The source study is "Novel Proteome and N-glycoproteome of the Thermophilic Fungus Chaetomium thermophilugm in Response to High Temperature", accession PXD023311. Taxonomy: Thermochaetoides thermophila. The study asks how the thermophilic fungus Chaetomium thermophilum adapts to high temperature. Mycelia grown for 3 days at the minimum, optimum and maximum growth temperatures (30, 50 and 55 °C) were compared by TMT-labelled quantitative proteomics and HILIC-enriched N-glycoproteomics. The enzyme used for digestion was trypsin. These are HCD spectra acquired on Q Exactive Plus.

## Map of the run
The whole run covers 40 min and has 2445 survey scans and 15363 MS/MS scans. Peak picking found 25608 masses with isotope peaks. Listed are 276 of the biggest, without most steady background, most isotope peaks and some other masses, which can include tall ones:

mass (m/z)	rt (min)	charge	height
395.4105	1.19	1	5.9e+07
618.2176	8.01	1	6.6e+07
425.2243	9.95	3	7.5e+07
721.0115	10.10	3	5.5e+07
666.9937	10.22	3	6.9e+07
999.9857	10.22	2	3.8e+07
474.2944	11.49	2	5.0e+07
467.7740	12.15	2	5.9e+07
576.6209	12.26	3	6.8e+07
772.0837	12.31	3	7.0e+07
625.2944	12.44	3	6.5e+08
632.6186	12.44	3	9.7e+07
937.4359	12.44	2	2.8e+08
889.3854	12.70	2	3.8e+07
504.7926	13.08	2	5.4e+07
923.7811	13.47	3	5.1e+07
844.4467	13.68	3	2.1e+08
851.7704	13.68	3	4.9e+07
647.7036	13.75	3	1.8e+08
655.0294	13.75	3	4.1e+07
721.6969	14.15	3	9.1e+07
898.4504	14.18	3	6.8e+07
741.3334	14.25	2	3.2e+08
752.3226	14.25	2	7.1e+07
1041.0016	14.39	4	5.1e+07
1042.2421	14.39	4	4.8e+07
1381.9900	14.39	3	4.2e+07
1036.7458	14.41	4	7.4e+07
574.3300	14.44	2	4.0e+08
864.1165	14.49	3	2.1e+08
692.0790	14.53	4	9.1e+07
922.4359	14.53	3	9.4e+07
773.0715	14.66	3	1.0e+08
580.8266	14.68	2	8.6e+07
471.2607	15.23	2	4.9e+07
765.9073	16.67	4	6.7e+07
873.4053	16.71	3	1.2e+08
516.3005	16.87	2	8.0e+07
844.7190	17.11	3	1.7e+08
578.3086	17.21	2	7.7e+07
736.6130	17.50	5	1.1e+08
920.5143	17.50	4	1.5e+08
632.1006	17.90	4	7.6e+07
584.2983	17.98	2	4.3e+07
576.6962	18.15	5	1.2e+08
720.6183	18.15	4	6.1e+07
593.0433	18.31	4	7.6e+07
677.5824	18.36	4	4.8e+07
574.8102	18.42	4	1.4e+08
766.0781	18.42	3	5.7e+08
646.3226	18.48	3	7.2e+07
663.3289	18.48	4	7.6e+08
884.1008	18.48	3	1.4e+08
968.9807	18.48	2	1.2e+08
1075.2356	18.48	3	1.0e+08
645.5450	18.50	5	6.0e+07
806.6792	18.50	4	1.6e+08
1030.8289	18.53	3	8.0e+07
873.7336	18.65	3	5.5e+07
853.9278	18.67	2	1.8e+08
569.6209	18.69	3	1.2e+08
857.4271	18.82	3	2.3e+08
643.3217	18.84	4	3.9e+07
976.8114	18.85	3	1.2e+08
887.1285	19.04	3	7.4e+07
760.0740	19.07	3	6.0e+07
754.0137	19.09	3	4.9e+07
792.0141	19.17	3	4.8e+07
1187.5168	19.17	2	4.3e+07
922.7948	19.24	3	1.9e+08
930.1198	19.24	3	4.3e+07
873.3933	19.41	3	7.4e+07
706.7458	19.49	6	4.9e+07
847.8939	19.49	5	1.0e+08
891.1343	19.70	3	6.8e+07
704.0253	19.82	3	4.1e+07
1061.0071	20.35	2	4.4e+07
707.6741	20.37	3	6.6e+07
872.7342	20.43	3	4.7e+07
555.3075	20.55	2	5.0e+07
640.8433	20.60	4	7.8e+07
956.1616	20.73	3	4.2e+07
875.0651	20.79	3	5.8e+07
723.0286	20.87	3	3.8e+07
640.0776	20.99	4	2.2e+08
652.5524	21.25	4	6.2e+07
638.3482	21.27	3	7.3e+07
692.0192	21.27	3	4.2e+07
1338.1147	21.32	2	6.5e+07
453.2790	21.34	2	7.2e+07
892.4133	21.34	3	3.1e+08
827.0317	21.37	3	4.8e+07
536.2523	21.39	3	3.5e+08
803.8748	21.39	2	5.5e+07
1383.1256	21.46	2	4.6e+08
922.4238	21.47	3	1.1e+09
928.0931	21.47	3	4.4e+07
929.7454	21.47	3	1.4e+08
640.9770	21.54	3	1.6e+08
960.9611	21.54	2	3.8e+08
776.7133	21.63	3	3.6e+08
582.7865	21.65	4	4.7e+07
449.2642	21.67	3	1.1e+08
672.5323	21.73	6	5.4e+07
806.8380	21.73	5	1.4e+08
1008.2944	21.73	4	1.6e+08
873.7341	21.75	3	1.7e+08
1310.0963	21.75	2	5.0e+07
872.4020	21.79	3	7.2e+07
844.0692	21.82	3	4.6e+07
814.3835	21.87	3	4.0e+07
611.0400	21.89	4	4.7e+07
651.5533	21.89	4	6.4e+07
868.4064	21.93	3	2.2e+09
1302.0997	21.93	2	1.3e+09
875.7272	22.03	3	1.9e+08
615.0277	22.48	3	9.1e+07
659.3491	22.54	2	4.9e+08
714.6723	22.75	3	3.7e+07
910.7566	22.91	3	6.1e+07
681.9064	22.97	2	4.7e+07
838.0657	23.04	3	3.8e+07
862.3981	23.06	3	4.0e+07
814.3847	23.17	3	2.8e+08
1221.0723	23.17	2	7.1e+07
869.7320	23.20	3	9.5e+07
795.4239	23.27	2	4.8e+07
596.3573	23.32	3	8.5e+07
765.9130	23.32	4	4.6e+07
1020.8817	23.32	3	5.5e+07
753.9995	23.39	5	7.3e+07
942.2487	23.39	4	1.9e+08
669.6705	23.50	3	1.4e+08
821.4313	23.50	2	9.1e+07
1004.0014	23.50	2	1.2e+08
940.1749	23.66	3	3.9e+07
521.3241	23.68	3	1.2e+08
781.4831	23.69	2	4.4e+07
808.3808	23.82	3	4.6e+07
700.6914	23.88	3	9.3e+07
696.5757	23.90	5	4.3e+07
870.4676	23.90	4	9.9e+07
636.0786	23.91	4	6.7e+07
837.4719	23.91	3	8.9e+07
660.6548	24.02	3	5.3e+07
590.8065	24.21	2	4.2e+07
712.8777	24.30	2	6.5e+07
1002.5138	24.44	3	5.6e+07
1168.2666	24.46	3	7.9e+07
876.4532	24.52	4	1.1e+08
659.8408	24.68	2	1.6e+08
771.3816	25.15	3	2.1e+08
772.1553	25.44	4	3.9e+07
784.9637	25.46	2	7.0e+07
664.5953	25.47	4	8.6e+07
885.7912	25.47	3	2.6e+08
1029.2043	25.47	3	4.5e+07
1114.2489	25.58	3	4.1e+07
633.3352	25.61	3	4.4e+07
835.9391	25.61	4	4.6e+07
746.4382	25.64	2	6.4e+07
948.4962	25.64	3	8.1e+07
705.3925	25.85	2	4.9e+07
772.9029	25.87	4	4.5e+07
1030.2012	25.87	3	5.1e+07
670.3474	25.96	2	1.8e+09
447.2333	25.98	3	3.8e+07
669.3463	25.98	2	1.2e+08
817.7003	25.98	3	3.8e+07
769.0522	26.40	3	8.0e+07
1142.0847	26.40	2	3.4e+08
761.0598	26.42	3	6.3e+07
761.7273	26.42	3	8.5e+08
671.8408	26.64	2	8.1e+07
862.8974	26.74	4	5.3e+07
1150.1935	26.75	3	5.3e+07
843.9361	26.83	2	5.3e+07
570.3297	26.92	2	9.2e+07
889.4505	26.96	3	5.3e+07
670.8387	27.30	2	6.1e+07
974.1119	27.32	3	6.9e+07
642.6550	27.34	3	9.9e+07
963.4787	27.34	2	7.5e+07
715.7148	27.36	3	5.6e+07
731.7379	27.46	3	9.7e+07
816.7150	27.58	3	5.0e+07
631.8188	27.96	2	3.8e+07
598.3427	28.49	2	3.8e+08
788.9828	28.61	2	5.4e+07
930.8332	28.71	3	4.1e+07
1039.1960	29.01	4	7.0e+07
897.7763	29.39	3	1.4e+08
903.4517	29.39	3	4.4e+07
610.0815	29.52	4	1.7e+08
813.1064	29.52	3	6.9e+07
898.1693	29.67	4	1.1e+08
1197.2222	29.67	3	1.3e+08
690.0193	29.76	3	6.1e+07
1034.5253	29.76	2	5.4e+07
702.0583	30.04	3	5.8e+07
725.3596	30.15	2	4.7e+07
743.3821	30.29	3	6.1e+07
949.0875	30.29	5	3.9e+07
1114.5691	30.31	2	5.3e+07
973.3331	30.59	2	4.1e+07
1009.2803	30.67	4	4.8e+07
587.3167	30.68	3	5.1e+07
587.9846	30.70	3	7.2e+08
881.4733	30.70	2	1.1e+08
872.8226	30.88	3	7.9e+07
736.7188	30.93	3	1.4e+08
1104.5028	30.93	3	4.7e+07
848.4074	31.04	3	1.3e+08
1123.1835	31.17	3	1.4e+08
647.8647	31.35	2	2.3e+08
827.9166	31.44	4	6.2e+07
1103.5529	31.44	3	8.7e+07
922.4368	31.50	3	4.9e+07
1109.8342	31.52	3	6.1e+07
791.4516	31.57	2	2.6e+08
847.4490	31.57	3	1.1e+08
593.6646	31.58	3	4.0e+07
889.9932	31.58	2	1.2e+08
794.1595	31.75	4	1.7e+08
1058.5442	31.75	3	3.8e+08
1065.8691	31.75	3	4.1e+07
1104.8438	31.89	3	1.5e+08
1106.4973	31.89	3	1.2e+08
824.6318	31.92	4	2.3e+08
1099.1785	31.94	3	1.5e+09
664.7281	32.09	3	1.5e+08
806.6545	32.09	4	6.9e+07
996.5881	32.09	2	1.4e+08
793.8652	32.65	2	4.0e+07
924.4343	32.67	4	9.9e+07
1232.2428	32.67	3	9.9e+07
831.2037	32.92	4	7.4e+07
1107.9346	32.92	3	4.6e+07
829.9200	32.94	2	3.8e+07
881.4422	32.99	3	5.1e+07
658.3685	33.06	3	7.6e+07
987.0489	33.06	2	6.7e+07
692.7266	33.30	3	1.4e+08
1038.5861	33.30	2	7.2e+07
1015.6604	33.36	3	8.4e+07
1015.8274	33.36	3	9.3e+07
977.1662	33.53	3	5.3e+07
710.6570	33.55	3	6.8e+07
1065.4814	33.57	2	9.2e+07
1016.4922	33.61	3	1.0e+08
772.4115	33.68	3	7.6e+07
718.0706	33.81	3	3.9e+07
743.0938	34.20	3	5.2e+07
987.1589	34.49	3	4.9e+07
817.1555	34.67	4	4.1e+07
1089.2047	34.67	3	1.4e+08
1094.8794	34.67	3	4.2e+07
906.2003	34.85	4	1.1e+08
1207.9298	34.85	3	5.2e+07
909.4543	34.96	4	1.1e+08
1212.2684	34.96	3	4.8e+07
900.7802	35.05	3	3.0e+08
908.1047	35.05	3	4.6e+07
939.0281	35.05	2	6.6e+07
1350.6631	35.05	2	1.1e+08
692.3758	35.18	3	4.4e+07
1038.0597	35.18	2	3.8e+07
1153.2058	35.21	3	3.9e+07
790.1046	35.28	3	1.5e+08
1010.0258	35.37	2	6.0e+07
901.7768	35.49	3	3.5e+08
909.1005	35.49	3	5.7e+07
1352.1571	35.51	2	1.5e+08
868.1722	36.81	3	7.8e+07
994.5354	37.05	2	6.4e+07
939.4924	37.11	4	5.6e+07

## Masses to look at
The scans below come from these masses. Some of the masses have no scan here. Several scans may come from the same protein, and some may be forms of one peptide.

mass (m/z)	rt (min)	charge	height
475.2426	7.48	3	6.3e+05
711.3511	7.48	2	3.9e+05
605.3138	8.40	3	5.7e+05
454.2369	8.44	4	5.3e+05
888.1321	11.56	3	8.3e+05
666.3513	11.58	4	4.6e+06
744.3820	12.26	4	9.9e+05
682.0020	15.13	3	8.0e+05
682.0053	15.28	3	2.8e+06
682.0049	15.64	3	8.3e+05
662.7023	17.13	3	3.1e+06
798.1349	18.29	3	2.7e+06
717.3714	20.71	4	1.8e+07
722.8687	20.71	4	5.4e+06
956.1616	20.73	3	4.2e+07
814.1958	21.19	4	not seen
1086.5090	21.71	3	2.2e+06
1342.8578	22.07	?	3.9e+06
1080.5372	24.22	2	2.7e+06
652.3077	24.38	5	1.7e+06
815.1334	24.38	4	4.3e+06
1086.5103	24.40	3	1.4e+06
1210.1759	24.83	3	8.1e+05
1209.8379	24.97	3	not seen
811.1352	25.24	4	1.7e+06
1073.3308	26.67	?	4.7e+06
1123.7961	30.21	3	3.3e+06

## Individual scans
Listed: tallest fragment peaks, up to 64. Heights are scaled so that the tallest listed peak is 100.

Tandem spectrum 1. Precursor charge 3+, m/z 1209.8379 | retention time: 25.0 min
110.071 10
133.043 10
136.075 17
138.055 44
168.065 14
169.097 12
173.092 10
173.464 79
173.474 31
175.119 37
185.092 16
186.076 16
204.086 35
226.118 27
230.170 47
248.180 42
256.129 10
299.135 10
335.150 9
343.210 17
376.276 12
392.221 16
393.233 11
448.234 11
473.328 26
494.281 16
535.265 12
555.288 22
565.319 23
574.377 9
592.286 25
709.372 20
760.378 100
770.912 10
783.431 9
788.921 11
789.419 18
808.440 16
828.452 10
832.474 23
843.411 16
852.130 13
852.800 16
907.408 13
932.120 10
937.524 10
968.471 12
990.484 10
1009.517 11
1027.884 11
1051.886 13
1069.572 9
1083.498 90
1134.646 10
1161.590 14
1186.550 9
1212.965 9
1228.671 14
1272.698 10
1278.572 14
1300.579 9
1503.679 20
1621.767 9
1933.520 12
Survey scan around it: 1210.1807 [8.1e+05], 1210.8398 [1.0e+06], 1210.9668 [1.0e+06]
Call: (tmt)-YTAGSVC(cam)DPSNEEC(cam)C(cam)TPQC(cam)QFM(ox)PAGSIC(cam)R
Probability correct: 0.99
Protein: Disintegrin and metalloproteinase domain-containing protein B (CTHT_0004400, G0RZW0, Chaetomium thermophilum)
Explained peaks: imm(C(cam)) (133.043), imm(Y) (136.075), y1 (175.119), int. PAG (226.118), intact tag (230.170), int. PSN (299.135), y2 (335.150), b1 (393.233), y3 (448.234), b2 (494.281), y4 (535.265), b3 (565.319), y5 (592.286), b5 (709.372), y7 (760.378), b6 (808.440), y8-64 (843.411), y8 (907.408), b7 (968.471), y9-64 (990.484), b8 (1083.498), y11-64 (1278.572), y13-64 (1503.679)

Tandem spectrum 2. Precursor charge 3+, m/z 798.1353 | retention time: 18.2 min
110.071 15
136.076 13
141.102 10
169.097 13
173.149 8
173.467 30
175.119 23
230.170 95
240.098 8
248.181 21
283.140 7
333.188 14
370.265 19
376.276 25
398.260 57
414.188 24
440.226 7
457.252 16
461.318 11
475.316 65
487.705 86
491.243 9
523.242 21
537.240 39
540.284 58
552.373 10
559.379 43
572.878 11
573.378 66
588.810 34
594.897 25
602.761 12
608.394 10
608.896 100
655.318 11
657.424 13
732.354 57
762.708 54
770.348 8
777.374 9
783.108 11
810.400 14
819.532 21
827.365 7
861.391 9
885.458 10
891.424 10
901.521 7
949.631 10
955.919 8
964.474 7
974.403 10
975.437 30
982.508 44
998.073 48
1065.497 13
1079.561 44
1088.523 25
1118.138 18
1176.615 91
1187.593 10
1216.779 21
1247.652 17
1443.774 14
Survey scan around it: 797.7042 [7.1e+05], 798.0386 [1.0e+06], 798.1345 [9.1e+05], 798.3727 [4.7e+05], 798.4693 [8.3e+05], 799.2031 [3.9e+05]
Call: (tmt)-PAPPK(tmt)PVAPPPGQAATPGGAR
Probability correct: 0.90
Protein: 2,5-diamino-6-ribosylamino-4(3H)-pyrimidinone 5'-phosphate reductase (CTHT_0033310, G0S5K8, Chaetomium thermophilum)
Explained peaks: int. AP-28 (141.102), int. AP (169.097), y1 (175.119), intact tag (230.170), int. PGQ (283.140), a2 (370.265), b2 (398.260), y5-17 (440.226), y5 (457.252), b5^2+ (475.316), y12^2+ (540.284), int. PPK(tmt) (552.373), b7^2+ (573.378), y13^2+ (588.810), b8^2+ (608.896), b9^2+ (657.424), int. PPK(tmt)PVA (819.532), y10 (885.458), b5 (949.631), y11 (982.508), y19^2+ (998.073), y12 (1079.561), y13 (1176.615), b8 (1216.779), y14 (1247.652), y16 (1443.774)

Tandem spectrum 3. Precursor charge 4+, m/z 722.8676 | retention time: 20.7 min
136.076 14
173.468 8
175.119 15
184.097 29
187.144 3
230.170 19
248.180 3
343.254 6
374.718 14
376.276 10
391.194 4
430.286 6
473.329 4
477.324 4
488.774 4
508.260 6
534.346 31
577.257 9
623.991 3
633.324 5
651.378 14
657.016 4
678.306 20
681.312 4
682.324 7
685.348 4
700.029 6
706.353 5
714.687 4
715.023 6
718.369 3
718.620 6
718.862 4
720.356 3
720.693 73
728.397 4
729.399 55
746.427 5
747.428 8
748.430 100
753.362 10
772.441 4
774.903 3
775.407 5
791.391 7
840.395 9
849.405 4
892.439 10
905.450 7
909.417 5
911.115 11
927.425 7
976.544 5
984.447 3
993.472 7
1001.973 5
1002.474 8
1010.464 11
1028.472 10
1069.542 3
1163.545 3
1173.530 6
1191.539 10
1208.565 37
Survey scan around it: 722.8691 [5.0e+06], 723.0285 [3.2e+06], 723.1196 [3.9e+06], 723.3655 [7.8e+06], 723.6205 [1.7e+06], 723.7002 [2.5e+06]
Call: (tmt)-LSPSDPNK(tmt)TESSSSVTITGETDR with a sodium ion in place of a proton (+21.982 Da); the site is not settled
Probability correct: 0.40
Protein: Glucose-6-phosphate 1-epimerase (CTHT_0058850, G0SCY8, Chaetomium thermophilum), if the peptide is right
Explained peaks: y1 (175.119), intact tag (230.170), b1 (343.254), y3 (391.194), b2 (430.286), y5 (577.257), y6 (678.306), precursor-18^4+ (718.369), precursor-18^4+ 13C (718.620), y18^3+ (720.693), b5 (729.399), y7 (791.391), y22^3+ (849.405), y8 (892.439)

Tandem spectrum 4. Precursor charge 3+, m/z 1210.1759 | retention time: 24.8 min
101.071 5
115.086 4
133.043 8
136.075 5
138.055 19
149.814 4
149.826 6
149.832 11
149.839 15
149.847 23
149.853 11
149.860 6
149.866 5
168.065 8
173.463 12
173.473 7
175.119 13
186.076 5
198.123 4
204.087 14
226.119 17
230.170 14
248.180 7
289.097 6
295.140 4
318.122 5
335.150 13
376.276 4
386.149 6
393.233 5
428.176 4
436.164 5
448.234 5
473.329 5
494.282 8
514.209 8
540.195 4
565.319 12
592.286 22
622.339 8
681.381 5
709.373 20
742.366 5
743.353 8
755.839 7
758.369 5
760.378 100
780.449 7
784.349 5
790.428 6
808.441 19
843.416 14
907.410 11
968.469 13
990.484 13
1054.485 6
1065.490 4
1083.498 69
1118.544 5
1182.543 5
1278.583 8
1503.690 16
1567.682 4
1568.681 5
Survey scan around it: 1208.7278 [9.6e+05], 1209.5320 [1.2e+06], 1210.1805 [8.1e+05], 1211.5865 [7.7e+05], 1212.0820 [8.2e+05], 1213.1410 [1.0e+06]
Call: (tmt)-YTAGSVC(cam)DPSNEEC(cam)C(cam)TPQC(cam)QFM(ox)PAGSIC(cam)R isolated at M+1
Probability correct: 0.98
Protein: Disintegrin and metalloproteinase domain-containing protein B (CTHT_0004400, G0RZW0, Chaetomium thermophilum)
Explained peaks: imm(Q) (101.071), imm(C(cam)) (133.043), imm(Y) (136.075), y1 (175.119), int. PQ-28 (198.123), int. PQ (226.119), intact tag (230.170), int. QC(cam) (289.097), y2-17 (318.122), y2 (335.150), int. PQC(cam) (386.149), b1 (393.233), int. PSNE (428.176), int. C(cam)QF (436.164), y3 (448.234), b2 (494.282), int. PQC(cam)Q (514.209), b3 (565.319), y5 (592.286), b4 (622.339), a5 (681.381), b5 (709.373), y7-18 (742.366), y7-17 (743.353), y7 (760.378), a6 (780.449), y13^2+ (784.349), b6-18 (790.428), b6 (808.441), y8-64 (843.416), y8 (907.410), b7 (968.469), y9-64 (990.484), y9 (1054.485), b8-18 (1065.490), b8 (1083.498), y10-64 (1118.544), y10 (1182.543), y13-64 (1503.690), y13 (1567.682), y13 13C (1568.681)

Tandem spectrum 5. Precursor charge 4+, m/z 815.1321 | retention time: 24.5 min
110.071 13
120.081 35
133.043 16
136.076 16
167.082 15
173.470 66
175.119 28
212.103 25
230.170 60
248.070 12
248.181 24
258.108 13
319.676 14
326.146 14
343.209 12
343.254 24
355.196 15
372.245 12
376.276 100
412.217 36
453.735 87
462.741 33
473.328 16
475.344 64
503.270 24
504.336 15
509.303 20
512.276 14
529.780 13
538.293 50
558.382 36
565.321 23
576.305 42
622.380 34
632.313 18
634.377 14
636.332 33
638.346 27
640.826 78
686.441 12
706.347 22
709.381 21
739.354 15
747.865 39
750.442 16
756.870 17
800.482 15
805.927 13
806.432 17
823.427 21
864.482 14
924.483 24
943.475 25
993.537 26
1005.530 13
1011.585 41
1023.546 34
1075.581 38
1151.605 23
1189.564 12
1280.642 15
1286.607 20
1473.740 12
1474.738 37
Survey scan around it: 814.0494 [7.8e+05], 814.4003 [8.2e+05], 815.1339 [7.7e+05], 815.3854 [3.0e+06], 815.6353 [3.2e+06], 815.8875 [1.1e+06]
Call: (tmt)-AAHEANTVQEMTM(ox)SC(cam)FEPNNQM(ox)VK(tmt)
Probability correct: 0.98
Protein: Tubulin alpha chain (CTHT_0015250, G0S1Y1, Chaetomium thermophilum)
Explained peaks: imm(H) (110.071), imm(F) (120.081), imm(C(cam)) (133.043), int. PN (212.103), intact tag (230.170), int. SC(cam) (248.070), int. QE (258.108), b4^2+ (319.676), int. PNN (326.146), b5^2+ (355.196), b2 (372.245), y1 (376.276), b6^2+ (412.217), b7-18^2+ (453.735), b7^2+ (462.741), y2 (475.344), b8-18^2+ (503.270), b3 (509.303), b8^2+ (512.276), y7-17^2+ (529.780), y7^2+ (538.293), y3-64 (558.382), b9^2+ (576.305), y3 (622.380), b10-17^2+ (632.313), b4 (638.346), b10^2+ (640.826), y4-64 (686.441), b11^2+ (706.347), b5 (709.381), b12-18^2+ (747.865), y4 (750.442), b12^2+ (756.870), y5-64 (800.482), b6 (823.427), y5 (864.482), b7 (924.483), b8-18 (1005.530), y7-64 (1011.585), b8 (1023.546), y7 (1075.581), b9 (1151.605), b10 (1280.642)

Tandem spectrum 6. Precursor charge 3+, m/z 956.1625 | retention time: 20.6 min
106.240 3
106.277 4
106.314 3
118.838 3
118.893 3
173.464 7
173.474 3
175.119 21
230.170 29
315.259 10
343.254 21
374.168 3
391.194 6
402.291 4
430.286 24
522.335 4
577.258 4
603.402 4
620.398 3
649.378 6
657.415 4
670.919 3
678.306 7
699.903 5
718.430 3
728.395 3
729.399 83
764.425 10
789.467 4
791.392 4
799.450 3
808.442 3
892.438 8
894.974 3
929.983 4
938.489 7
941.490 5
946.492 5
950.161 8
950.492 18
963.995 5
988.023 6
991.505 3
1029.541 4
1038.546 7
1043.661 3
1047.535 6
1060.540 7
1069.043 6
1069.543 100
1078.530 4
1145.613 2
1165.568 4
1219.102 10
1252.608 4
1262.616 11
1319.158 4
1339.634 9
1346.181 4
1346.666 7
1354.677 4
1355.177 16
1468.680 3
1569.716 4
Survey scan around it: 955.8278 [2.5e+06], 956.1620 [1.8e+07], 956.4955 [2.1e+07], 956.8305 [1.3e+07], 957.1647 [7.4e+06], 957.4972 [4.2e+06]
Call: (tmt)-LSPSDPNK(tmt)TESSSSVTITGETDR
Probability correct: 0.99
Protein: Glucose-6-phosphate 1-epimerase (CTHT_0058850, G0SCY8, Chaetomium thermophilum)
Explained peaks: y1 (175.119), intact tag (230.170), a1 (315.259), b1 (343.254), y3-17 (374.168), y3 (391.194), a2 (402.291), b2 (430.286), y5 (577.258), b8^2+ (649.378), y6 (678.306), b9^2+ (699.903), b5 (729.399), b10^2+ (764.425), y7 (791.392), int. PNK(tmt)TE (799.450), b6-18 (808.442), y8 (892.438), b13^2+ (894.974), b14-17^2+ (929.983), b14^2+ (938.489), precursor-18^3+ (950.161), precursor-17^3+ (950.492), y16^2+ (963.995), b15^2+ (988.023), y9 (991.505), b16-18^2+ (1029.541), b16^2+ (1038.546), y18^2+ (1069.543), y10 (1078.530), b18^2+ (1145.613), y11 (1165.568), y21^2+ (1219.102), y12 (1252.608), y22^2+ (1262.616), y13 (1339.634), y14 (1468.680), y15 (1569.716)

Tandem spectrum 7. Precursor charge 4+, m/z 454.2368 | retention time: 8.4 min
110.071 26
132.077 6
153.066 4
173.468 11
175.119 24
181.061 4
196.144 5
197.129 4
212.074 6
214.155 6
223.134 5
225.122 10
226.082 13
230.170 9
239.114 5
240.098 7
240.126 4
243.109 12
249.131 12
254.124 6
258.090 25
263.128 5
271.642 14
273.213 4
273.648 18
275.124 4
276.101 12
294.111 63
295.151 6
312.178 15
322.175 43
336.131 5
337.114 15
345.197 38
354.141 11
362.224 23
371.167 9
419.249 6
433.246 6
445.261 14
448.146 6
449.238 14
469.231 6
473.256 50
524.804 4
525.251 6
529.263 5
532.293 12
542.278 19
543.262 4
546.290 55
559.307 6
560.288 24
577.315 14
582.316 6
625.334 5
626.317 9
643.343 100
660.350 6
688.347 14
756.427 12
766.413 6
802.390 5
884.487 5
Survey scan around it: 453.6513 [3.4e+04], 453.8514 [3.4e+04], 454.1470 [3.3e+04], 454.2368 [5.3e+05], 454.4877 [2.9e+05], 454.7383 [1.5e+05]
Call: (tmt)-DQSQNQQLPPHHR
Probability correct: 0.99
Protein: U4/U6.U5 small nuclear ribonucleoprotein 27kDa protein domain-containing protein (CTHT_0028280, G0S7I7, Chaetomium thermophilum)
Explained peaks: imm(H) (110.071), y1 (175.119), y3^2+ (225.122), intact tag (230.170), int. QN (243.109), y4^2+ (273.648), int. HH (275.124), y2-17 (295.151), y2 (312.178), y5^2+ (322.175), b1 (345.197), int. QNQ (371.167), a2 (445.261), y3 (449.238), int. PPHH (469.231), b2 (473.256), y4-17 (529.263), a3 (532.293), b3-18 (542.278), b3-17 (543.262), y4 (546.290), b3 (560.288), y5-17 (626.317), y5 (643.343), a4 (660.350), b4 (688.347), y6 (756.427), b5 (802.390), y7 (884.487)

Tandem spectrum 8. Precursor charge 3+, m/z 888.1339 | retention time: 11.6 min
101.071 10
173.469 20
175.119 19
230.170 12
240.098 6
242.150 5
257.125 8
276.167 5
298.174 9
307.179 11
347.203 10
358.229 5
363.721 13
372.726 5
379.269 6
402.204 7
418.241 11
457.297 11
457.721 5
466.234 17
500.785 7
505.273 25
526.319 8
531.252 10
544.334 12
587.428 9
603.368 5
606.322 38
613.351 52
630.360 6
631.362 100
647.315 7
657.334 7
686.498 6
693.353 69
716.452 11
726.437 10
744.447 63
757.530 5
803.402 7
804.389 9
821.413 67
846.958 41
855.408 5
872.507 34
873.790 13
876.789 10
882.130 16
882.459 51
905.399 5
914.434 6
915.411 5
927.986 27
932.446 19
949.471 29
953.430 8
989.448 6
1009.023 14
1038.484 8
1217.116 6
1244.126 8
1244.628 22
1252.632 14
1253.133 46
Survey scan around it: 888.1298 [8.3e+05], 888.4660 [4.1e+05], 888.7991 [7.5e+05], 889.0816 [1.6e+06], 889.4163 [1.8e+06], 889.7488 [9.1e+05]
Call: (tmt)-K(tmt)VAPTSSQNTEREESAQGER
Probability correct: 0.90
Protein: Uncharacterized protein (CTHT_0019470, G0S331, Chaetomium thermophilum)
Explained peaks: imm(Q) (101.071), y1 (175.119), intact tag (230.170), b3^2+ (379.269), y9^2+ (531.252), b1 (587.428), y6 (647.315), b2 (686.498), b3 (757.530), precursor-18^3+ (882.130), precursor-17^3+ (882.459), y8 (905.399), y17^2+ (953.430), y19^2+ (1038.484), b19^2+ (1244.628)

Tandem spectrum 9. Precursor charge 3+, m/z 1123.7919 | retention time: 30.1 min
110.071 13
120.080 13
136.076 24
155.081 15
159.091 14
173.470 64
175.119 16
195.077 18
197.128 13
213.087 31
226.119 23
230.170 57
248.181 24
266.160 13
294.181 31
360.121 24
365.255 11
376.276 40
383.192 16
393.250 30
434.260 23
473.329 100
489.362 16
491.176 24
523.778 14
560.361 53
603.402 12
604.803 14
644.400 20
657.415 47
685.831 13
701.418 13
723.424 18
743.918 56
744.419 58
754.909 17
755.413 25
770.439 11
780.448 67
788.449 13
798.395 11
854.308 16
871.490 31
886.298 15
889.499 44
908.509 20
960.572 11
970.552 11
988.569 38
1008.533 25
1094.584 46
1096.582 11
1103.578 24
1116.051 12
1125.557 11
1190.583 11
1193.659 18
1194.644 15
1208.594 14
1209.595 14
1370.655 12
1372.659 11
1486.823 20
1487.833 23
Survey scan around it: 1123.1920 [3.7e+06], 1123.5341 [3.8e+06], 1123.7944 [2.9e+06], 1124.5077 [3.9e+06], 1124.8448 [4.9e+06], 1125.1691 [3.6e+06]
Call: unknown

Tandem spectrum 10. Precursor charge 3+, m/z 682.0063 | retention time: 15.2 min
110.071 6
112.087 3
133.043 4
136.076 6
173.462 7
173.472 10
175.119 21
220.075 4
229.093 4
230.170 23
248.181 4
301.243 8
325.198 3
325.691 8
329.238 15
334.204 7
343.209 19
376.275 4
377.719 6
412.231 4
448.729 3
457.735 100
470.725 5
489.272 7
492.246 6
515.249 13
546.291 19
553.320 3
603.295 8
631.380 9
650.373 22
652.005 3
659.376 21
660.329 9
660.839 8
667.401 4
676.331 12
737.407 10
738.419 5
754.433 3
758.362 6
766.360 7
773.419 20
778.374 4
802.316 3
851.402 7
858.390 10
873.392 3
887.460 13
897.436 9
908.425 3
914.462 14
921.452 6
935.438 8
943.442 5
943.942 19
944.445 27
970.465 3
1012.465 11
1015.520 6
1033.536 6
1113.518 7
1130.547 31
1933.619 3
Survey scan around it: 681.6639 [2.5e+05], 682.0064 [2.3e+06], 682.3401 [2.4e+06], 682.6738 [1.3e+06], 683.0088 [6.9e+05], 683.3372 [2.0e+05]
Call: (tmt)-VC(cam)GLNNQN(deam)C(cam)SPARPAR
Probability correct: 0.99
Protein: Uncharacterized protein (CTHT_0015110, G0S1W9, Chaetomium thermophilum)
Explained peaks: imm(R-17) (112.087), imm(C(cam)) (133.043), y1 (175.119), int. NN (229.093), intact tag (230.170), a1 (301.243), y3-18 (325.198), y6-17^2+ (325.691), b1 (329.238), y6^2+ (334.204), y3 (343.209), y7^2+ (377.719), int. SPAR (412.231), y8-18^2+ (448.729), y8^2+ (457.735), b2 (489.272), y9^2+ (515.249), b3 (546.291), y5-17 (553.320), a4 (631.380), y6-17 (650.373), b4 (659.376), y6 (667.401), precursor-17^3+ (676.331), y7-17 (737.407), y7 (754.433), b5 (773.419), y14^2+ (778.374), b13^2+ (851.402), y15^2+ (858.390), b6 (887.460), y8-17 (897.436), y8 (914.462), y9-17 (1012.465), b7 (1015.520), b8-17 (1113.518), b8 (1130.547)

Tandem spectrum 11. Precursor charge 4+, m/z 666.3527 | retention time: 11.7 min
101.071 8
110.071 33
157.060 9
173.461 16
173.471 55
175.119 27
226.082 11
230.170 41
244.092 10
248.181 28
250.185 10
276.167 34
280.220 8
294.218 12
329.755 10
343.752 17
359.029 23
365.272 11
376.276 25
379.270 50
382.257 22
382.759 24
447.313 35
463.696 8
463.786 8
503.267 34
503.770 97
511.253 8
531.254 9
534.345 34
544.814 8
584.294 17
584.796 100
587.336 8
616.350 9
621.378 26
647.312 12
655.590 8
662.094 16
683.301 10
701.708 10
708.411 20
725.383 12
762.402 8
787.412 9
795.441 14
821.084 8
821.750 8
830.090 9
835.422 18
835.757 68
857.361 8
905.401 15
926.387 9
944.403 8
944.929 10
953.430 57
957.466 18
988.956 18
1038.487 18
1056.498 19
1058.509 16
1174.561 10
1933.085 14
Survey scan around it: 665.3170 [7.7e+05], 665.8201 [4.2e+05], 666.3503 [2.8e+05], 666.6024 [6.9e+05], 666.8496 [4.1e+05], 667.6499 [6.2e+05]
Same neutral mass as scan 8, in a different charge state and at about the same time. Recurring here: scan 8's b3^2+, y1, y6, y8, y9^2+, y17^2+ and y19^2+.
Call: (tmt)-K(tmt)VAPTSSQNTEREESAQGER
Probability correct: 0.90
Protein: Uncharacterized protein (CTHT_0019470, G0S331, Chaetomium thermophilum)
Explained peaks: imm(Q) (101.071), y1 (175.119), intact tag (230.170), b1^2+ (294.218), b2^2+ (343.752), b3^2+ (379.270), y9^2+ (531.254), y6 (647.312), precursor-17^4+ (662.094), b15^3+ (701.708), b16^3+ (725.383), b19^3+ (830.090), y8 (905.401), y17^2+ (953.430), y18^2+ (988.956), y19^2+ (1038.487)

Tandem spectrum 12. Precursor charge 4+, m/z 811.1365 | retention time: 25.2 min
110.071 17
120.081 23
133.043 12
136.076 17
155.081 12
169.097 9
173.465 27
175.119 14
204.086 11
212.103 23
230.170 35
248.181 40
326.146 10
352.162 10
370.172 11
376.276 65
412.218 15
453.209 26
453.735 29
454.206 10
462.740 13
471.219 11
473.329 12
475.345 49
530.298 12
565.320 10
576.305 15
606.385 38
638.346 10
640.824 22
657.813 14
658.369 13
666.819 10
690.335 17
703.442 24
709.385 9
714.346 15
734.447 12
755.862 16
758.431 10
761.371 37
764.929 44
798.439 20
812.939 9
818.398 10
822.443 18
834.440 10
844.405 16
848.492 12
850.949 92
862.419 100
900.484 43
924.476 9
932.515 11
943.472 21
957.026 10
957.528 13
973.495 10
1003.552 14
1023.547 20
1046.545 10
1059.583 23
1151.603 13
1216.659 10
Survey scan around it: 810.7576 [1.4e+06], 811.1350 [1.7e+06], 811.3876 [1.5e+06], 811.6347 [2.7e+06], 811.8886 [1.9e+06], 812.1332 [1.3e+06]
Compared with scan 5, the neutral mass is about 15.98 Da lighter. Recurring here: that scan's b7, b7^2+, b8, b9, b9^2+, b10^2+, y1 and y2. Shifted by that mass, divided by the ion's charge: scan 5's y3 to 606.385, y4 to 734.447, y5 to 848.492, y7 to 1059.583, y7^2+ to 530.298.
Call: (tmt)-AAHEANTVQEM(ox)TMSC(cam)FEPNNQMVK(tmt)
Probability correct: 0.90
Alternative assignments: (tmt)-AAHEANTVQEMTM(ox)SC(cam)FEPNNQMVK(tmt) [0.10]
Protein: Tubulin alpha chain (CTHT_0015250, G0S1Y1, Chaetomium thermophilum)
Explained peaks under the best match: imm(H) (110.071), imm(F) (120.081), imm(C(cam)) (133.043), intact tag (230.170), int. PNN (326.146), y1 (376.276), b6^2+ (412.218), b7-18^2+ (453.735), int. PNNQ (454.206), b7^2+ (462.740), y2 (475.345), y7^2+ (530.298), b9^2+ (576.305), y3 (606.385), b4 (638.346), b10^2+ (640.824), b5 (709.385), b11^2+ (714.346), y4 (734.447), b12-18^2+ (755.862), y5 (848.492), b7 (924.476), b8 (1023.547), y7 (1059.583), b9 (1151.603)

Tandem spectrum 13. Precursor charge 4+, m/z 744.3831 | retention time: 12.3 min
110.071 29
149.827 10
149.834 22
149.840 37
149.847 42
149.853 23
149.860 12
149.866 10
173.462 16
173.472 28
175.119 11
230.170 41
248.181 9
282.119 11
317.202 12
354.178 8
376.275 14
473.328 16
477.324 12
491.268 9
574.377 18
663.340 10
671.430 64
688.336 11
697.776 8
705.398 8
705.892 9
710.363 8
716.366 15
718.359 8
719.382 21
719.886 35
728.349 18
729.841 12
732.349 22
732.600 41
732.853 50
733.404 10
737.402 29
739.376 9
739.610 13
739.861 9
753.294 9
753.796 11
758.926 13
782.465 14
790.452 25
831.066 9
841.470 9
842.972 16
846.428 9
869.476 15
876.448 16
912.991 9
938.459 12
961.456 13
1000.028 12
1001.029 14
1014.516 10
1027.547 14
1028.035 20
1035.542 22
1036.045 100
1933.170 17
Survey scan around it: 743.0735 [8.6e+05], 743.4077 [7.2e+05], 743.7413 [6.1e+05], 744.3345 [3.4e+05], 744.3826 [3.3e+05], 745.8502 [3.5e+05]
Call: (tmt)-QM(ox)GM(ox)TSQHQPAPQQQHVQPPTK(tmt)
Probability correct: 0.90
Protein: 2,5-diamino-6-ribosylamino-4(3H)-pyrimidinone 5'-phosphate reductase (CTHT_0033310, G0S5K8, Chaetomium thermophilum)
Explained peaks: imm(H) (110.071), intact tag (230.170), y1 (376.275), y2 (477.324), y3 (574.377), y4 (671.430), b11^2+ (729.841), y11^2+ (758.926), y5-17 (782.465), y13^2+ (842.972), b15-18^2+ (961.456)

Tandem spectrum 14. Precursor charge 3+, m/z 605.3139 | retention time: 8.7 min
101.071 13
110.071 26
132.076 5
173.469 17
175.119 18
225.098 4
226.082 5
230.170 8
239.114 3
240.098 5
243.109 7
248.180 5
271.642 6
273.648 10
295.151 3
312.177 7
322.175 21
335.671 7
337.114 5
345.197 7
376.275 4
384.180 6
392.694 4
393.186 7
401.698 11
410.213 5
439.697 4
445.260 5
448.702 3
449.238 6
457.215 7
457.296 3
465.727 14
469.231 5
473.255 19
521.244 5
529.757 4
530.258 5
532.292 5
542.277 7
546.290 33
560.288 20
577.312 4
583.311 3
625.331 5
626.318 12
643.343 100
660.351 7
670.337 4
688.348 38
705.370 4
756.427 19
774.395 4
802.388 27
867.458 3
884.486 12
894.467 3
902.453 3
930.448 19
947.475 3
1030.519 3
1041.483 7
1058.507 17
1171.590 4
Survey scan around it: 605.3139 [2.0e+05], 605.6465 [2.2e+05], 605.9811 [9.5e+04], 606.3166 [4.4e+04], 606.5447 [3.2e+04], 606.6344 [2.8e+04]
The same neutral mass as scan 7, at another charge and at about the same time. The peaks in common include scan 7's y2, y3, y4, y4^2+, y5, y5^2+, y6 and y7.
Call: (tmt)-DQSQNQQLPPHHR
Probability correct: 0.99
Protein: U4/U6.U5 small nuclear ribonucleoprotein 27kDa protein domain-containing protein (CTHT_0028280, G0S7I7, Chaetomium thermophilum)
Explained peaks: imm(Q) (101.071), imm(H) (110.071), y1 (175.119), intact tag (230.170), int. QN (243.109), y4^2+ (273.648), y2-17 (295.151), y2 (312.177), y5^2+ (322.175), b1 (345.197), a2 (445.260), y3 (449.238), int. PPHH (469.231), b2 (473.255), a3 (532.292), b3-18 (542.277), y4 (546.290), b3 (560.288), y5-17 (626.318), y5 (643.343), a4 (660.351), b4-18 (670.337), b4 (688.348), y6 (756.427), a5 (774.395), b5 (802.388), y7-17 (867.458), y7 (884.486), a6 (902.453), b6 (930.448), a7 (1030.519), b7-17 (1041.483), b7 (1058.507), b8 (1171.590)

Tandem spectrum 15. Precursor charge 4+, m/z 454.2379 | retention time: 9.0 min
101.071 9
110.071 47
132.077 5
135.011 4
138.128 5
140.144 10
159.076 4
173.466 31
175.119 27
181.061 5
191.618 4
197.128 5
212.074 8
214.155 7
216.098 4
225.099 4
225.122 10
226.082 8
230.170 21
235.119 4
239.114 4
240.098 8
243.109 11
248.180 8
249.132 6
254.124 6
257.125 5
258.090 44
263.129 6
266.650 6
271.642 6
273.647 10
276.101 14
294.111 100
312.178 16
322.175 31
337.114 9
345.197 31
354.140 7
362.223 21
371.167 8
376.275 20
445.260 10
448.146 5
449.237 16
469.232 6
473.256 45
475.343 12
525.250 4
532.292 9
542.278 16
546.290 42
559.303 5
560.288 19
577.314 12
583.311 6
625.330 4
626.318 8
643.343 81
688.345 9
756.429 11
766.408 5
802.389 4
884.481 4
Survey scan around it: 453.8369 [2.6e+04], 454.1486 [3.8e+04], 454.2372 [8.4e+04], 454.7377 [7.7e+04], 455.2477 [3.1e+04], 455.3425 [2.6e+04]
Same neutral mass as scan 14, in a different charge state and at about the same time. Shared peaks include scan 14's y2, y3, y4, y4^2+, y5, y5^2+, y6 and y7.
Call: (tmt)-DQSQNQQLPPHHR
Probability correct: 0.99
Protein: U4/U6.U5 small nuclear ribonucleoprotein 27kDa protein domain-containing protein (CTHT_0028280, G0S7I7, Chaetomium thermophilum)
Explained peaks: imm(Q) (101.071), imm(H) (110.071), y1 (175.119), int. QS (216.098), y3^2+ (225.122), intact tag (230.170), int. PH (235.119), int. QN (243.109), int. QQ (257.125), y4^2+ (273.647), y2 (312.178), y5^2+ (322.175), b1 (345.197), int. QNQ (371.167), a2 (445.260), y3 (449.237), int. PPHH (469.232), b2 (473.256), a3 (532.292), b3-18 (542.278), y4 (546.290), b3 (560.288), y5-17 (626.318), y5 (643.343), b4 (688.345), y6 (756.429), b5 (802.389), y7 (884.481)

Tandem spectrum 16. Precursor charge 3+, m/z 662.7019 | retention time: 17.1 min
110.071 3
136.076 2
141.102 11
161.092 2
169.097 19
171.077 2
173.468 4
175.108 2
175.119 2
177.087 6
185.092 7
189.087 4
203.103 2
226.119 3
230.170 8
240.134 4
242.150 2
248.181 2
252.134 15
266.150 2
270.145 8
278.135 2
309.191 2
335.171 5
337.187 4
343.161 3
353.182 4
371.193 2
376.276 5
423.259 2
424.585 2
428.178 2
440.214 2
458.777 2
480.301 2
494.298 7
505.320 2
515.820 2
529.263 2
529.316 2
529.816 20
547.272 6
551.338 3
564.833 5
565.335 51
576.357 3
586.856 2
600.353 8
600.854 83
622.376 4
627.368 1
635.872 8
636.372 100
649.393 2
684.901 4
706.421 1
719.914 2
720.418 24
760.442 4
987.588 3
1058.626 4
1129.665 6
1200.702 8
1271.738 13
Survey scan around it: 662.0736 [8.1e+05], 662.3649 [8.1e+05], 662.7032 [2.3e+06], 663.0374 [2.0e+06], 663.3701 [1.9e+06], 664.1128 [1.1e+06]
Call: (tmt)-K(tmt)EEAAAAAAPAPATTSA
Probability correct: 0.99
Protein: Uncharacterized protein (CTHT_0043090, G0SAQ2, Chaetomium thermophilum)
Explained peaks: int. AP-28 (141.102), int. TS-28 (161.092), int. AP (169.097), int. TS-18 (171.077), int. TT-28 (175.108), y2 (177.087), int. TT-18 (185.092), int. TS (189.087), int. TT (203.103), intact tag (230.170), int. AAP (240.134), int. PAT-18 (252.134), int. PAP (266.150), int. PAT (270.145), y3 (278.135), int. APAP (337.187), int. EAAA (343.161), int. PATT (371.193), b3^2+ (423.259), b4^2+ (458.777), b5^2+ (494.298), y6-18 (529.263), b6^2+ (529.816), y6 (547.272), b7^2+ (565.335), b8^2+ (600.854), b9-18^2+ (627.368), b9^2+ (636.372), b10^2+ (684.901), b11^2+ (720.418), b5 (987.588), b6 (1058.626), b7 (1129.665), b8 (1200.702), b9 (1271.738)

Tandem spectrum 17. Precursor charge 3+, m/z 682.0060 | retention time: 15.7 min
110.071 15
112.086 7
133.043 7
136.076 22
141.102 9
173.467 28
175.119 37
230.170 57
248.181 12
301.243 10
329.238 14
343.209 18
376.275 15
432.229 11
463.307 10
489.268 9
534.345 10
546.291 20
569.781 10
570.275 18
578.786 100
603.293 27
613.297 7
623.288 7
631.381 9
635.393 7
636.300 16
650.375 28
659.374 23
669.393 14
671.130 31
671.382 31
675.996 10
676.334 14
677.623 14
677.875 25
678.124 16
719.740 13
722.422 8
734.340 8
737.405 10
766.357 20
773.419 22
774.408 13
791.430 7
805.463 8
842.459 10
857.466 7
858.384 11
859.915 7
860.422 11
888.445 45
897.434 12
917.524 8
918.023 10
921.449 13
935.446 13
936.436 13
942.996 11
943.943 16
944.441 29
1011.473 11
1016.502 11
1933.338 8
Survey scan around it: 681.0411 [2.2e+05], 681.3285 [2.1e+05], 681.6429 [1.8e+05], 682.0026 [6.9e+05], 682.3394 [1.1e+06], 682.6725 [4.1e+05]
Same precursor as scan 10 and at about the same time. A modification may sit on another residue here, which would move the fragments between the two sites. The peaks in common include scan 10's b1, b2, b3, b4, b5, y1, y3 and y15^2+.
Call: (tmt)-VC(cam)GLNN(deam)QNC(cam)SPARPAR
Probability correct: 0.99
Protein: Uncharacterized protein (CTHT_0015110, G0S1W9, Chaetomium thermophilum)
Explained peaks: imm(R-17) (112.086), imm(C(cam)) (133.043), y1 (175.119), intact tag (230.170), a1 (301.243), b1 (329.238), y3 (343.209), b2 (489.268), b3 (546.291), y10-18^2+ (569.781), y10-17^2+ (570.275), y10^2+ (578.786), a4 (631.381), y11^2+ (636.300), y6-17 (650.375), b4 (659.374), precursor-18^3+ (675.996), precursor-17^3+ (676.334), y7-17 (737.405), b5 (773.419), y15^2+ (858.384), b6 (888.445), y8-17 (897.434), b15^2+ (935.446), y9-17 (1011.473), b7 (1016.502)

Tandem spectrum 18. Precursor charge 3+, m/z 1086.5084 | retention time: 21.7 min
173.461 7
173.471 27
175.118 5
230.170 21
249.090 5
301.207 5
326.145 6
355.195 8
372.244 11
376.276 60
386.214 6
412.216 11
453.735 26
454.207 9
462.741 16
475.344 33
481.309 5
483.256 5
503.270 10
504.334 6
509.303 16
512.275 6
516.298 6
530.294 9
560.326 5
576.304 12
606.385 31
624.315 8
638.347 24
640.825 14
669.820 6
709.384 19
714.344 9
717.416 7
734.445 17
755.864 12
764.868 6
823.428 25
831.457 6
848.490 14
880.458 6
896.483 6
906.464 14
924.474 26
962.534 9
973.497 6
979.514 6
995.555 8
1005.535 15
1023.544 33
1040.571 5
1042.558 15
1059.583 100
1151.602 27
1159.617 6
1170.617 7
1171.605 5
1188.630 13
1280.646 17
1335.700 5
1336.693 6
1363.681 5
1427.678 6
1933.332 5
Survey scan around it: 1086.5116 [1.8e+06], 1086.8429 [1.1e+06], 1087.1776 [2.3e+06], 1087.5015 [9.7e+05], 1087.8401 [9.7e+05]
Same neutral mass as scan 5, in a different charge state, but 3 min earlier. A modification may sit on another residue here, which would move the fragments between the two sites. Recurring here: scan 5's b8, b8^2+, b9, b9^2+, b10, b10^2+, y1 and y2.
Call: (tmt)-AAHEANTVQEM(ox)TM(ox)SC(cam)FEPNNQMVK(tmt)
Probability correct: 0.99
Protein: Tubulin alpha chain (CTHT_0015250, G0S1Y1, Chaetomium thermophilum)
Explained peaks: intact tag (230.170), int. M(ox)T (249.090), b1 (301.207), int. PNN (326.145), b5^2+ (355.195), b2 (372.244), y1 (376.276), b6^2+ (412.216), b7-18^2+ (453.735), int. PNNQ (454.207), b7^2+ (462.741), y2 (475.344), a3 (481.309), b8-18^2+ (503.270), b3 (509.303), b8^2+ (512.275), y7^2+ (530.294), b9^2+ (576.304), y3 (606.385), b4 (638.347), b10^2+ (640.825), b5 (709.384), b11^2+ (714.344), y4-17 (717.416), y4 (734.445), b12-18^2+ (755.864), b12^2+ (764.868), b6 (823.428), y5-17 (831.457), y5 (848.490), a7 (896.483), b7-18 (906.464), b7 (924.474), y6 (962.534), a8 (995.555), b8-18 (1005.535), b8 (1023.544), y7-17 (1042.558), y7 (1059.583), b9 (1151.602), y8-18 (1170.617), y8-17 (1171.605), y8 (1188.630), b10 (1280.646), y9 (1335.700), y9 13C (1336.693), b11-64 (1363.681), b11 (1427.678)

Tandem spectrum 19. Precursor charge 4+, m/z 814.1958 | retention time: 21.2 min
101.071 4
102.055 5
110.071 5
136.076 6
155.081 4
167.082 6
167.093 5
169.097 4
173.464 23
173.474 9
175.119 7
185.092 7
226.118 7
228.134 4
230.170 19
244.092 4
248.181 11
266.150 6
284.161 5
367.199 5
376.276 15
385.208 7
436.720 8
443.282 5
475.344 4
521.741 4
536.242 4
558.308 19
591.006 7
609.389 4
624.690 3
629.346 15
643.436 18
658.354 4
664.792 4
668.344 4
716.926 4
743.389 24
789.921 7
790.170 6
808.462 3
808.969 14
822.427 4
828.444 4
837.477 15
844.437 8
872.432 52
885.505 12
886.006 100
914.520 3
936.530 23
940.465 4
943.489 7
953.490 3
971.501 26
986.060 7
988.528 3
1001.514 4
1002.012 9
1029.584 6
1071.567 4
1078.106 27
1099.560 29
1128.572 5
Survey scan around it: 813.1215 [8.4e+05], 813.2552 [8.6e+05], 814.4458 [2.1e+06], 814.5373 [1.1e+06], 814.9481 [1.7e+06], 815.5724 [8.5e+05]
Call: (tmt)-NVDANEVQPSVTPGPSSESK(tmt)EPAVK(tmt)
Probability correct: 0.99
Protein: VASt domain-containing protein (CTHT_0038360, G0S8K0, Chaetomium thermophilum)
Explained peaks: imm(Q) (101.071), imm(E) (102.055), int. PG (155.081), int. PS-18 (167.082), int. PA (169.097), int. PS (185.092), int. QP (226.118), int. VQ (228.134), intact tag (230.170), int. NE (244.092), int. PSV-18 (266.150), int. PSV (284.161), y1 (376.276), int. PSVT (385.208), b2 (443.282), y2 (475.344), b3 (558.308), y13^3+ (591.006), y14^3+ (624.690), b4 (629.346), y4 (643.436), y9^2+ (716.926), b5 (743.389), y11^2+ (808.969), y12^2+ (837.477), a6 (844.437), b6 (872.432), y13^2+ (886.006), y14^2+ (936.530), b7-18 (953.490), b7 (971.501), y15^2+ (986.060), y16^2+ (1029.584), a8 (1071.567), y17^2+ (1078.106), b8 (1099.560)

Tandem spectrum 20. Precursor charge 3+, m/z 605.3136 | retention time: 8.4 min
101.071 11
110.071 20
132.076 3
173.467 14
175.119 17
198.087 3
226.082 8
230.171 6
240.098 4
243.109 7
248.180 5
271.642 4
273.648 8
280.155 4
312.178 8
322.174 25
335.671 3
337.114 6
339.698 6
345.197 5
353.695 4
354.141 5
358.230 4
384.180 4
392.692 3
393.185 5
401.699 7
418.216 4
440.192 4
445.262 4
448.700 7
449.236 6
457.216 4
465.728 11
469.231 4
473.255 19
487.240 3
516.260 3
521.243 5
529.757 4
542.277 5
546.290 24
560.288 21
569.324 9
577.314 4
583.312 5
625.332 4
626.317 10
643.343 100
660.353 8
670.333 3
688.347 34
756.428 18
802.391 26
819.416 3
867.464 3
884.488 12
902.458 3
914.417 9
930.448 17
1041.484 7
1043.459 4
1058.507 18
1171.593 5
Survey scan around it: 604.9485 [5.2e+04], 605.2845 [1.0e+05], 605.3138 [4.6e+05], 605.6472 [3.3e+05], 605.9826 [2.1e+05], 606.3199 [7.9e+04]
The same neutral mass as scan 7, at another charge and at about the same time. Recurring here: that scan's y2, y3, y4, y4^2+, y5, y5^2+, y6 and y7.
Call: (tmt)-DQSQNQQLPPHHR
Probability correct: 0.99
Protein: U4/U6.U5 small nuclear ribonucleoprotein 27kDa protein domain-containing protein (CTHT_0028280, G0S7I7, Chaetomium thermophilum)
Explained peaks: imm(Q) (101.071), imm(H) (110.071), y1 (175.119), intact tag (230.171), int. QN (243.109), y4^2+ (273.648), y2 (312.178), y5^2+ (322.174), b1 (345.197), a2 (445.262), y3 (449.236), int. PPHH (469.231), b2 (473.255), b3-18 (542.277), y4 (546.290), b3 (560.288), y5-17 (626.317), y5 (643.343), a4 (660.353), b4-18 (670.333), b4 (688.347), y6 (756.428), b5 (802.391), y7-17 (867.464), y7 (884.488), a6 (902.458), b6 (930.448), b7-17 (1041.484), b7 (1058.507), b8 (1171.593)

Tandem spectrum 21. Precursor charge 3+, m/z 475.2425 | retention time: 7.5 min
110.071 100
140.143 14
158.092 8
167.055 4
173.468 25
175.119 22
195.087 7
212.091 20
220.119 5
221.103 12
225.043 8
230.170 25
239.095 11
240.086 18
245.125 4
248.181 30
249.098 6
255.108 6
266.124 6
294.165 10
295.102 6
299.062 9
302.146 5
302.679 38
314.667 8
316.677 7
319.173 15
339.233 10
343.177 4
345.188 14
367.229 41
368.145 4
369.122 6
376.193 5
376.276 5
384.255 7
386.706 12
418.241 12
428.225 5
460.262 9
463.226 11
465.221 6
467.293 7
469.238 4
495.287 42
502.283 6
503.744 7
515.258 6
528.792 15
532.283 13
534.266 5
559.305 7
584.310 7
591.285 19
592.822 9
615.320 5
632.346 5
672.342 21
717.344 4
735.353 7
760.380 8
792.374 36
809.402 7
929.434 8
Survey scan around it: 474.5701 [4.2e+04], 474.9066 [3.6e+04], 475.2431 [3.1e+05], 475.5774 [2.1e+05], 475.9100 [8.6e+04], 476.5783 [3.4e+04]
Call: (tmt)-SGAGGSGGAGASSGGR isolated at M+2
Probability correct: 0.90
Protein: Eukaryotic translation initiation factor 3 subunit F (CTHT_0051990, G0SDJ3, Chaetomium thermophilum)
Explained peaks: y1-17 (158.092), y1 (175.119), intact tag (230.170), y4 (376.193), y5 (463.226), b4 (502.283), y6 (534.266), b5 (559.305), y7 (591.285), b8 (760.380)

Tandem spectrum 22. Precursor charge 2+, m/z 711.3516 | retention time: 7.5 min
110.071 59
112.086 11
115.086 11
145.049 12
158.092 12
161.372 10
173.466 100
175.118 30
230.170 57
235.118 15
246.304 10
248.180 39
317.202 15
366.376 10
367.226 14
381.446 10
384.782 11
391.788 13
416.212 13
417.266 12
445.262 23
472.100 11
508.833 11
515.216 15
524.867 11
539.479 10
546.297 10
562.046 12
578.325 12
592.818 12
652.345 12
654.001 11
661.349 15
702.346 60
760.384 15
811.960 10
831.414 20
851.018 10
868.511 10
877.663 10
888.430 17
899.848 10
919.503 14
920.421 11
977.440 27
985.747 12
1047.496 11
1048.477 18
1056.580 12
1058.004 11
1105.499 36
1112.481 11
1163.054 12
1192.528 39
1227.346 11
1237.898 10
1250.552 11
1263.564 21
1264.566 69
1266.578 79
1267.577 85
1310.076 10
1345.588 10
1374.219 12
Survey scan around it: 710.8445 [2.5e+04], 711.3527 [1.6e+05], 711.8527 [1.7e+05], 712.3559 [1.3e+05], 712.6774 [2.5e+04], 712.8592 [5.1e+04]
Call: (tmt)-SGAGGSGGAGASSGGR
Probability correct: 0.99
Protein: Eukaryotic translation initiation factor 3 subunit F (CTHT_0051990, G0SDJ3, Chaetomium thermophilum)
Explained peaks: imm(R-17) (112.086), y1-17 (158.092), y1 (175.118), intact tag (230.170), b1 (317.202), a3 (417.266), b3 (445.262), precursor-18^2+ (702.346), b8 (760.384), b9 (831.414), b10 (888.430), y12 (920.421), y13 (977.440), y14 (1048.477), y15 (1105.499)

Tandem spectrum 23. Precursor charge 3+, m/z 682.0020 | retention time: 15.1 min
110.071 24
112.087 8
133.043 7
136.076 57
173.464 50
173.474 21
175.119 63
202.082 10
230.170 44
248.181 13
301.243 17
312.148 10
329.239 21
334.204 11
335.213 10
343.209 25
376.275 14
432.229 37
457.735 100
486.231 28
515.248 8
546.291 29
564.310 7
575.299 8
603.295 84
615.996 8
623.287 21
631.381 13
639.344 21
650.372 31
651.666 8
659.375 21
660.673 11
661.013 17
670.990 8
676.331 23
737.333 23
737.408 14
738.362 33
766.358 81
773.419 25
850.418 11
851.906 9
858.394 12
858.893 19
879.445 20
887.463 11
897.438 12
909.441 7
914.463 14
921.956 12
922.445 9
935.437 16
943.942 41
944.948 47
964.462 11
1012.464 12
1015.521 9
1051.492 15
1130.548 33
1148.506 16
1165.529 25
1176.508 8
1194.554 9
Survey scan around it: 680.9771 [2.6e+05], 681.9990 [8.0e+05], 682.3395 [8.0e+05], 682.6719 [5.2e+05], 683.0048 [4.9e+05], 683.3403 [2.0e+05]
Same precursor as scan 17. A modification may sit on another residue here, which would move the fragments between the two sites. The peaks in common include scan 17's b1, b3, b4, b5, y1, y3 and y15^2+.
Call: (tmt)-VC(cam)GLNNQN(deam)C(cam)SPARPAR
Probability correct: 0.99
Protein: Uncharacterized protein (CTHT_0015110, G0S1W9, Chaetomium thermophilum)
Explained peaks: imm(R-17) (112.087), imm(C(cam)) (133.043), y1 (175.119), intact tag (230.170), a1 (301.243), b1 (329.239), y6^2+ (334.204), y3 (343.209), y8^2+ (457.735), y9^2+ (515.248), b3 (546.291), a4 (631.381), y6-17 (650.372), b4 (659.375), precursor-17^3+ (676.331), y7-17 (737.408), b5 (773.419), y15^2+ (858.394), y15^2+ 13C (858.893), b6 (887.463), y8-17 (897.438), y8 (914.463), y9-17 (1012.464), b7 (1015.521), b8 (1130.548)

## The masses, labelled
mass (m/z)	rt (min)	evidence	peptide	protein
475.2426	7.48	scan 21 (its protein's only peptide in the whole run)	(tmt)-SGAGGSGGAGASSGGR isolated at M+2	Eukaryotic translation initiation factor 3 subunit F (G0SDJ3) (rests on one peptide)
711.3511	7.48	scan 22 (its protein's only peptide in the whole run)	(tmt)-SGAGGSGGAGASSGGR	Eukaryotic translation initiation factor 3 subunit F (G0SDJ3) (rests on one peptide)
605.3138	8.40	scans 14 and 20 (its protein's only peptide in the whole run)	(tmt)-DQSQNQQLPPHHR	U4/U6.U5 small nuclear ribonucleoprotein 27kDa protein domain-containing protein (G0S7I7) (rests on one peptide)
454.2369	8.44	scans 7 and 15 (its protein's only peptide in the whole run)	(tmt)-DQSQNQQLPPHHR	U4/U6.U5 small nuclear ribonucleoprotein 27kDa protein domain-containing protein (G0S7I7) (rests on one peptide)
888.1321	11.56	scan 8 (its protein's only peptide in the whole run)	(tmt)-K(tmt)VAPTSSQNTEREESAQGER	Uncharacterized protein (G0S331) (rests on one peptide)
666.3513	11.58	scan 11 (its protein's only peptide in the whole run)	(tmt)-K(tmt)VAPTSSQNTEREESAQGER	Uncharacterized protein (G0S331) (rests on one peptide)
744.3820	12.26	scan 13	(tmt)-QM(ox)GM(ox)TSQHQPAPQQQHVQPPTK(tmt)	2,5-diamino-6-ribosylamino-4(3H)-pyrimidinone 5'-phosphate reductase (G0S5K8)
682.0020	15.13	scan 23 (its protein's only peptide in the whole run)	(tmt)-VC(cam)GLNNQN(deam)C(cam)SPARPAR	Uncharacterized protein (G0S1W9) (rests on one peptide)
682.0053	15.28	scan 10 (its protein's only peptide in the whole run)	(tmt)-VC(cam)GLNNQN(deam)C(cam)SPARPAR	Uncharacterized protein (G0S1W9) (rests on one peptide)
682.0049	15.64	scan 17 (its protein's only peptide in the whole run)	(tmt)-VC(cam)GLNN(deam)QNC(cam)SPARPAR	Uncharacterized protein (G0S1W9) (rests on one peptide)
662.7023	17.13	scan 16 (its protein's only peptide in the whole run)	(tmt)-K(tmt)EEAAAAAAPAPATTSA	Uncharacterized protein (G0SAQ2) (rests on one peptide)
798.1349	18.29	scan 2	(tmt)-PAPPK(tmt)PVAPPPGQAATPGGAR	2,5-diamino-6-ribosylamino-4(3H)-pyrimidinone 5'-phosphate reductase (G0S5K8)
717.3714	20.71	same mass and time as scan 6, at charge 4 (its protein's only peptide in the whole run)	(tmt)-LSPSDPNK(tmt)TESSSSVTITGETDR	Glucose-6-phosphate 1-epimerase (G0SCY8) (rests on one peptide)
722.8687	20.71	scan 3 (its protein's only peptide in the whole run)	(tmt)-LSPSDPNK(tmt)TESSSSVTITGETDR + a sodium ion in place of a proton (+21.982 Da) (site open) (only a guess)	Glucose-6-phosphate 1-epimerase (G0SCY8), if the peptide is right (rests on one peptide)
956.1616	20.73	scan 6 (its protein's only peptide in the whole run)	(tmt)-LSPSDPNK(tmt)TESSSSVTITGETDR	Glucose-6-phosphate 1-epimerase (G0SCY8) (rests on one peptide)
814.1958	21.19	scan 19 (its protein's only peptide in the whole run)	(tmt)-NVDANEVQPSVTPGPSSESK(tmt)EPAVK(tmt)	VASt domain-containing protein (G0S8K0) (rests on one peptide)
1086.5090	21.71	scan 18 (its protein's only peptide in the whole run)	(tmt)-AAHEANTVQEM(ox)TM(ox)SC(cam)FEPNNQMVK(tmt)	Tubulin alpha chain (G0S1Y1) (rests on one peptide)
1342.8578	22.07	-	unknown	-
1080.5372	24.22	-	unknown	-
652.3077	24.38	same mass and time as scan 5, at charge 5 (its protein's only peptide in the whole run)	(tmt)-AAHEANTVQEMTM(ox)SC(cam)FEPNNQM(ox)VK(tmt)	Tubulin alpha chain (G0S1Y1) (rests on one peptide)
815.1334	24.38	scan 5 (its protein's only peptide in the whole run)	(tmt)-AAHEANTVQEMTM(ox)SC(cam)FEPNNQM(ox)VK(tmt)	Tubulin alpha chain (G0S1Y1) (rests on one peptide)
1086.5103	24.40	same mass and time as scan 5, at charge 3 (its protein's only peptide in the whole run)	(tmt)-AAHEANTVQEMTM(ox)SC(cam)FEPNNQM(ox)VK(tmt)	Tubulin alpha chain (G0S1Y1) (rests on one peptide)
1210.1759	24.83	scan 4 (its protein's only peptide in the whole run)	(tmt)-YTAGSVC(cam)DPSNEEC(cam)C(cam)TPQC(cam)QFM(ox)PAGSIC(cam)R isolated at M+1	Disintegrin and metalloproteinase domain-containing protein B (G0RZW0) (rests on one peptide)
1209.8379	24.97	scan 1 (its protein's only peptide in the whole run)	(tmt)-YTAGSVC(cam)DPSNEEC(cam)C(cam)TPQC(cam)QFM(ox)PAGSIC(cam)R	Disintegrin and metalloproteinase domain-containing protein B (G0RZW0) (rests on one peptide)
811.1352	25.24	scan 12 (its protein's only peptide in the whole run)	(tmt)-AAHEANTVQEM(ox)TMSC(cam)FEPNNQMVK(tmt) (site uncertain)	Tubulin alpha chain (G0S1Y1) (rests on one peptide)
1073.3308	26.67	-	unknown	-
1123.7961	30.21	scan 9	unknown	-

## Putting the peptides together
- Scans 2 and 13: 2 peptides of 2,5-diamino-6-ribosylamino-4(3H)-pyrimidinone 5'-phosphate reductase (CTHT_0033310, G0S5K8, Chaetomium thermophilum). These scans cover residues 1030-1072 of its 1122 residues.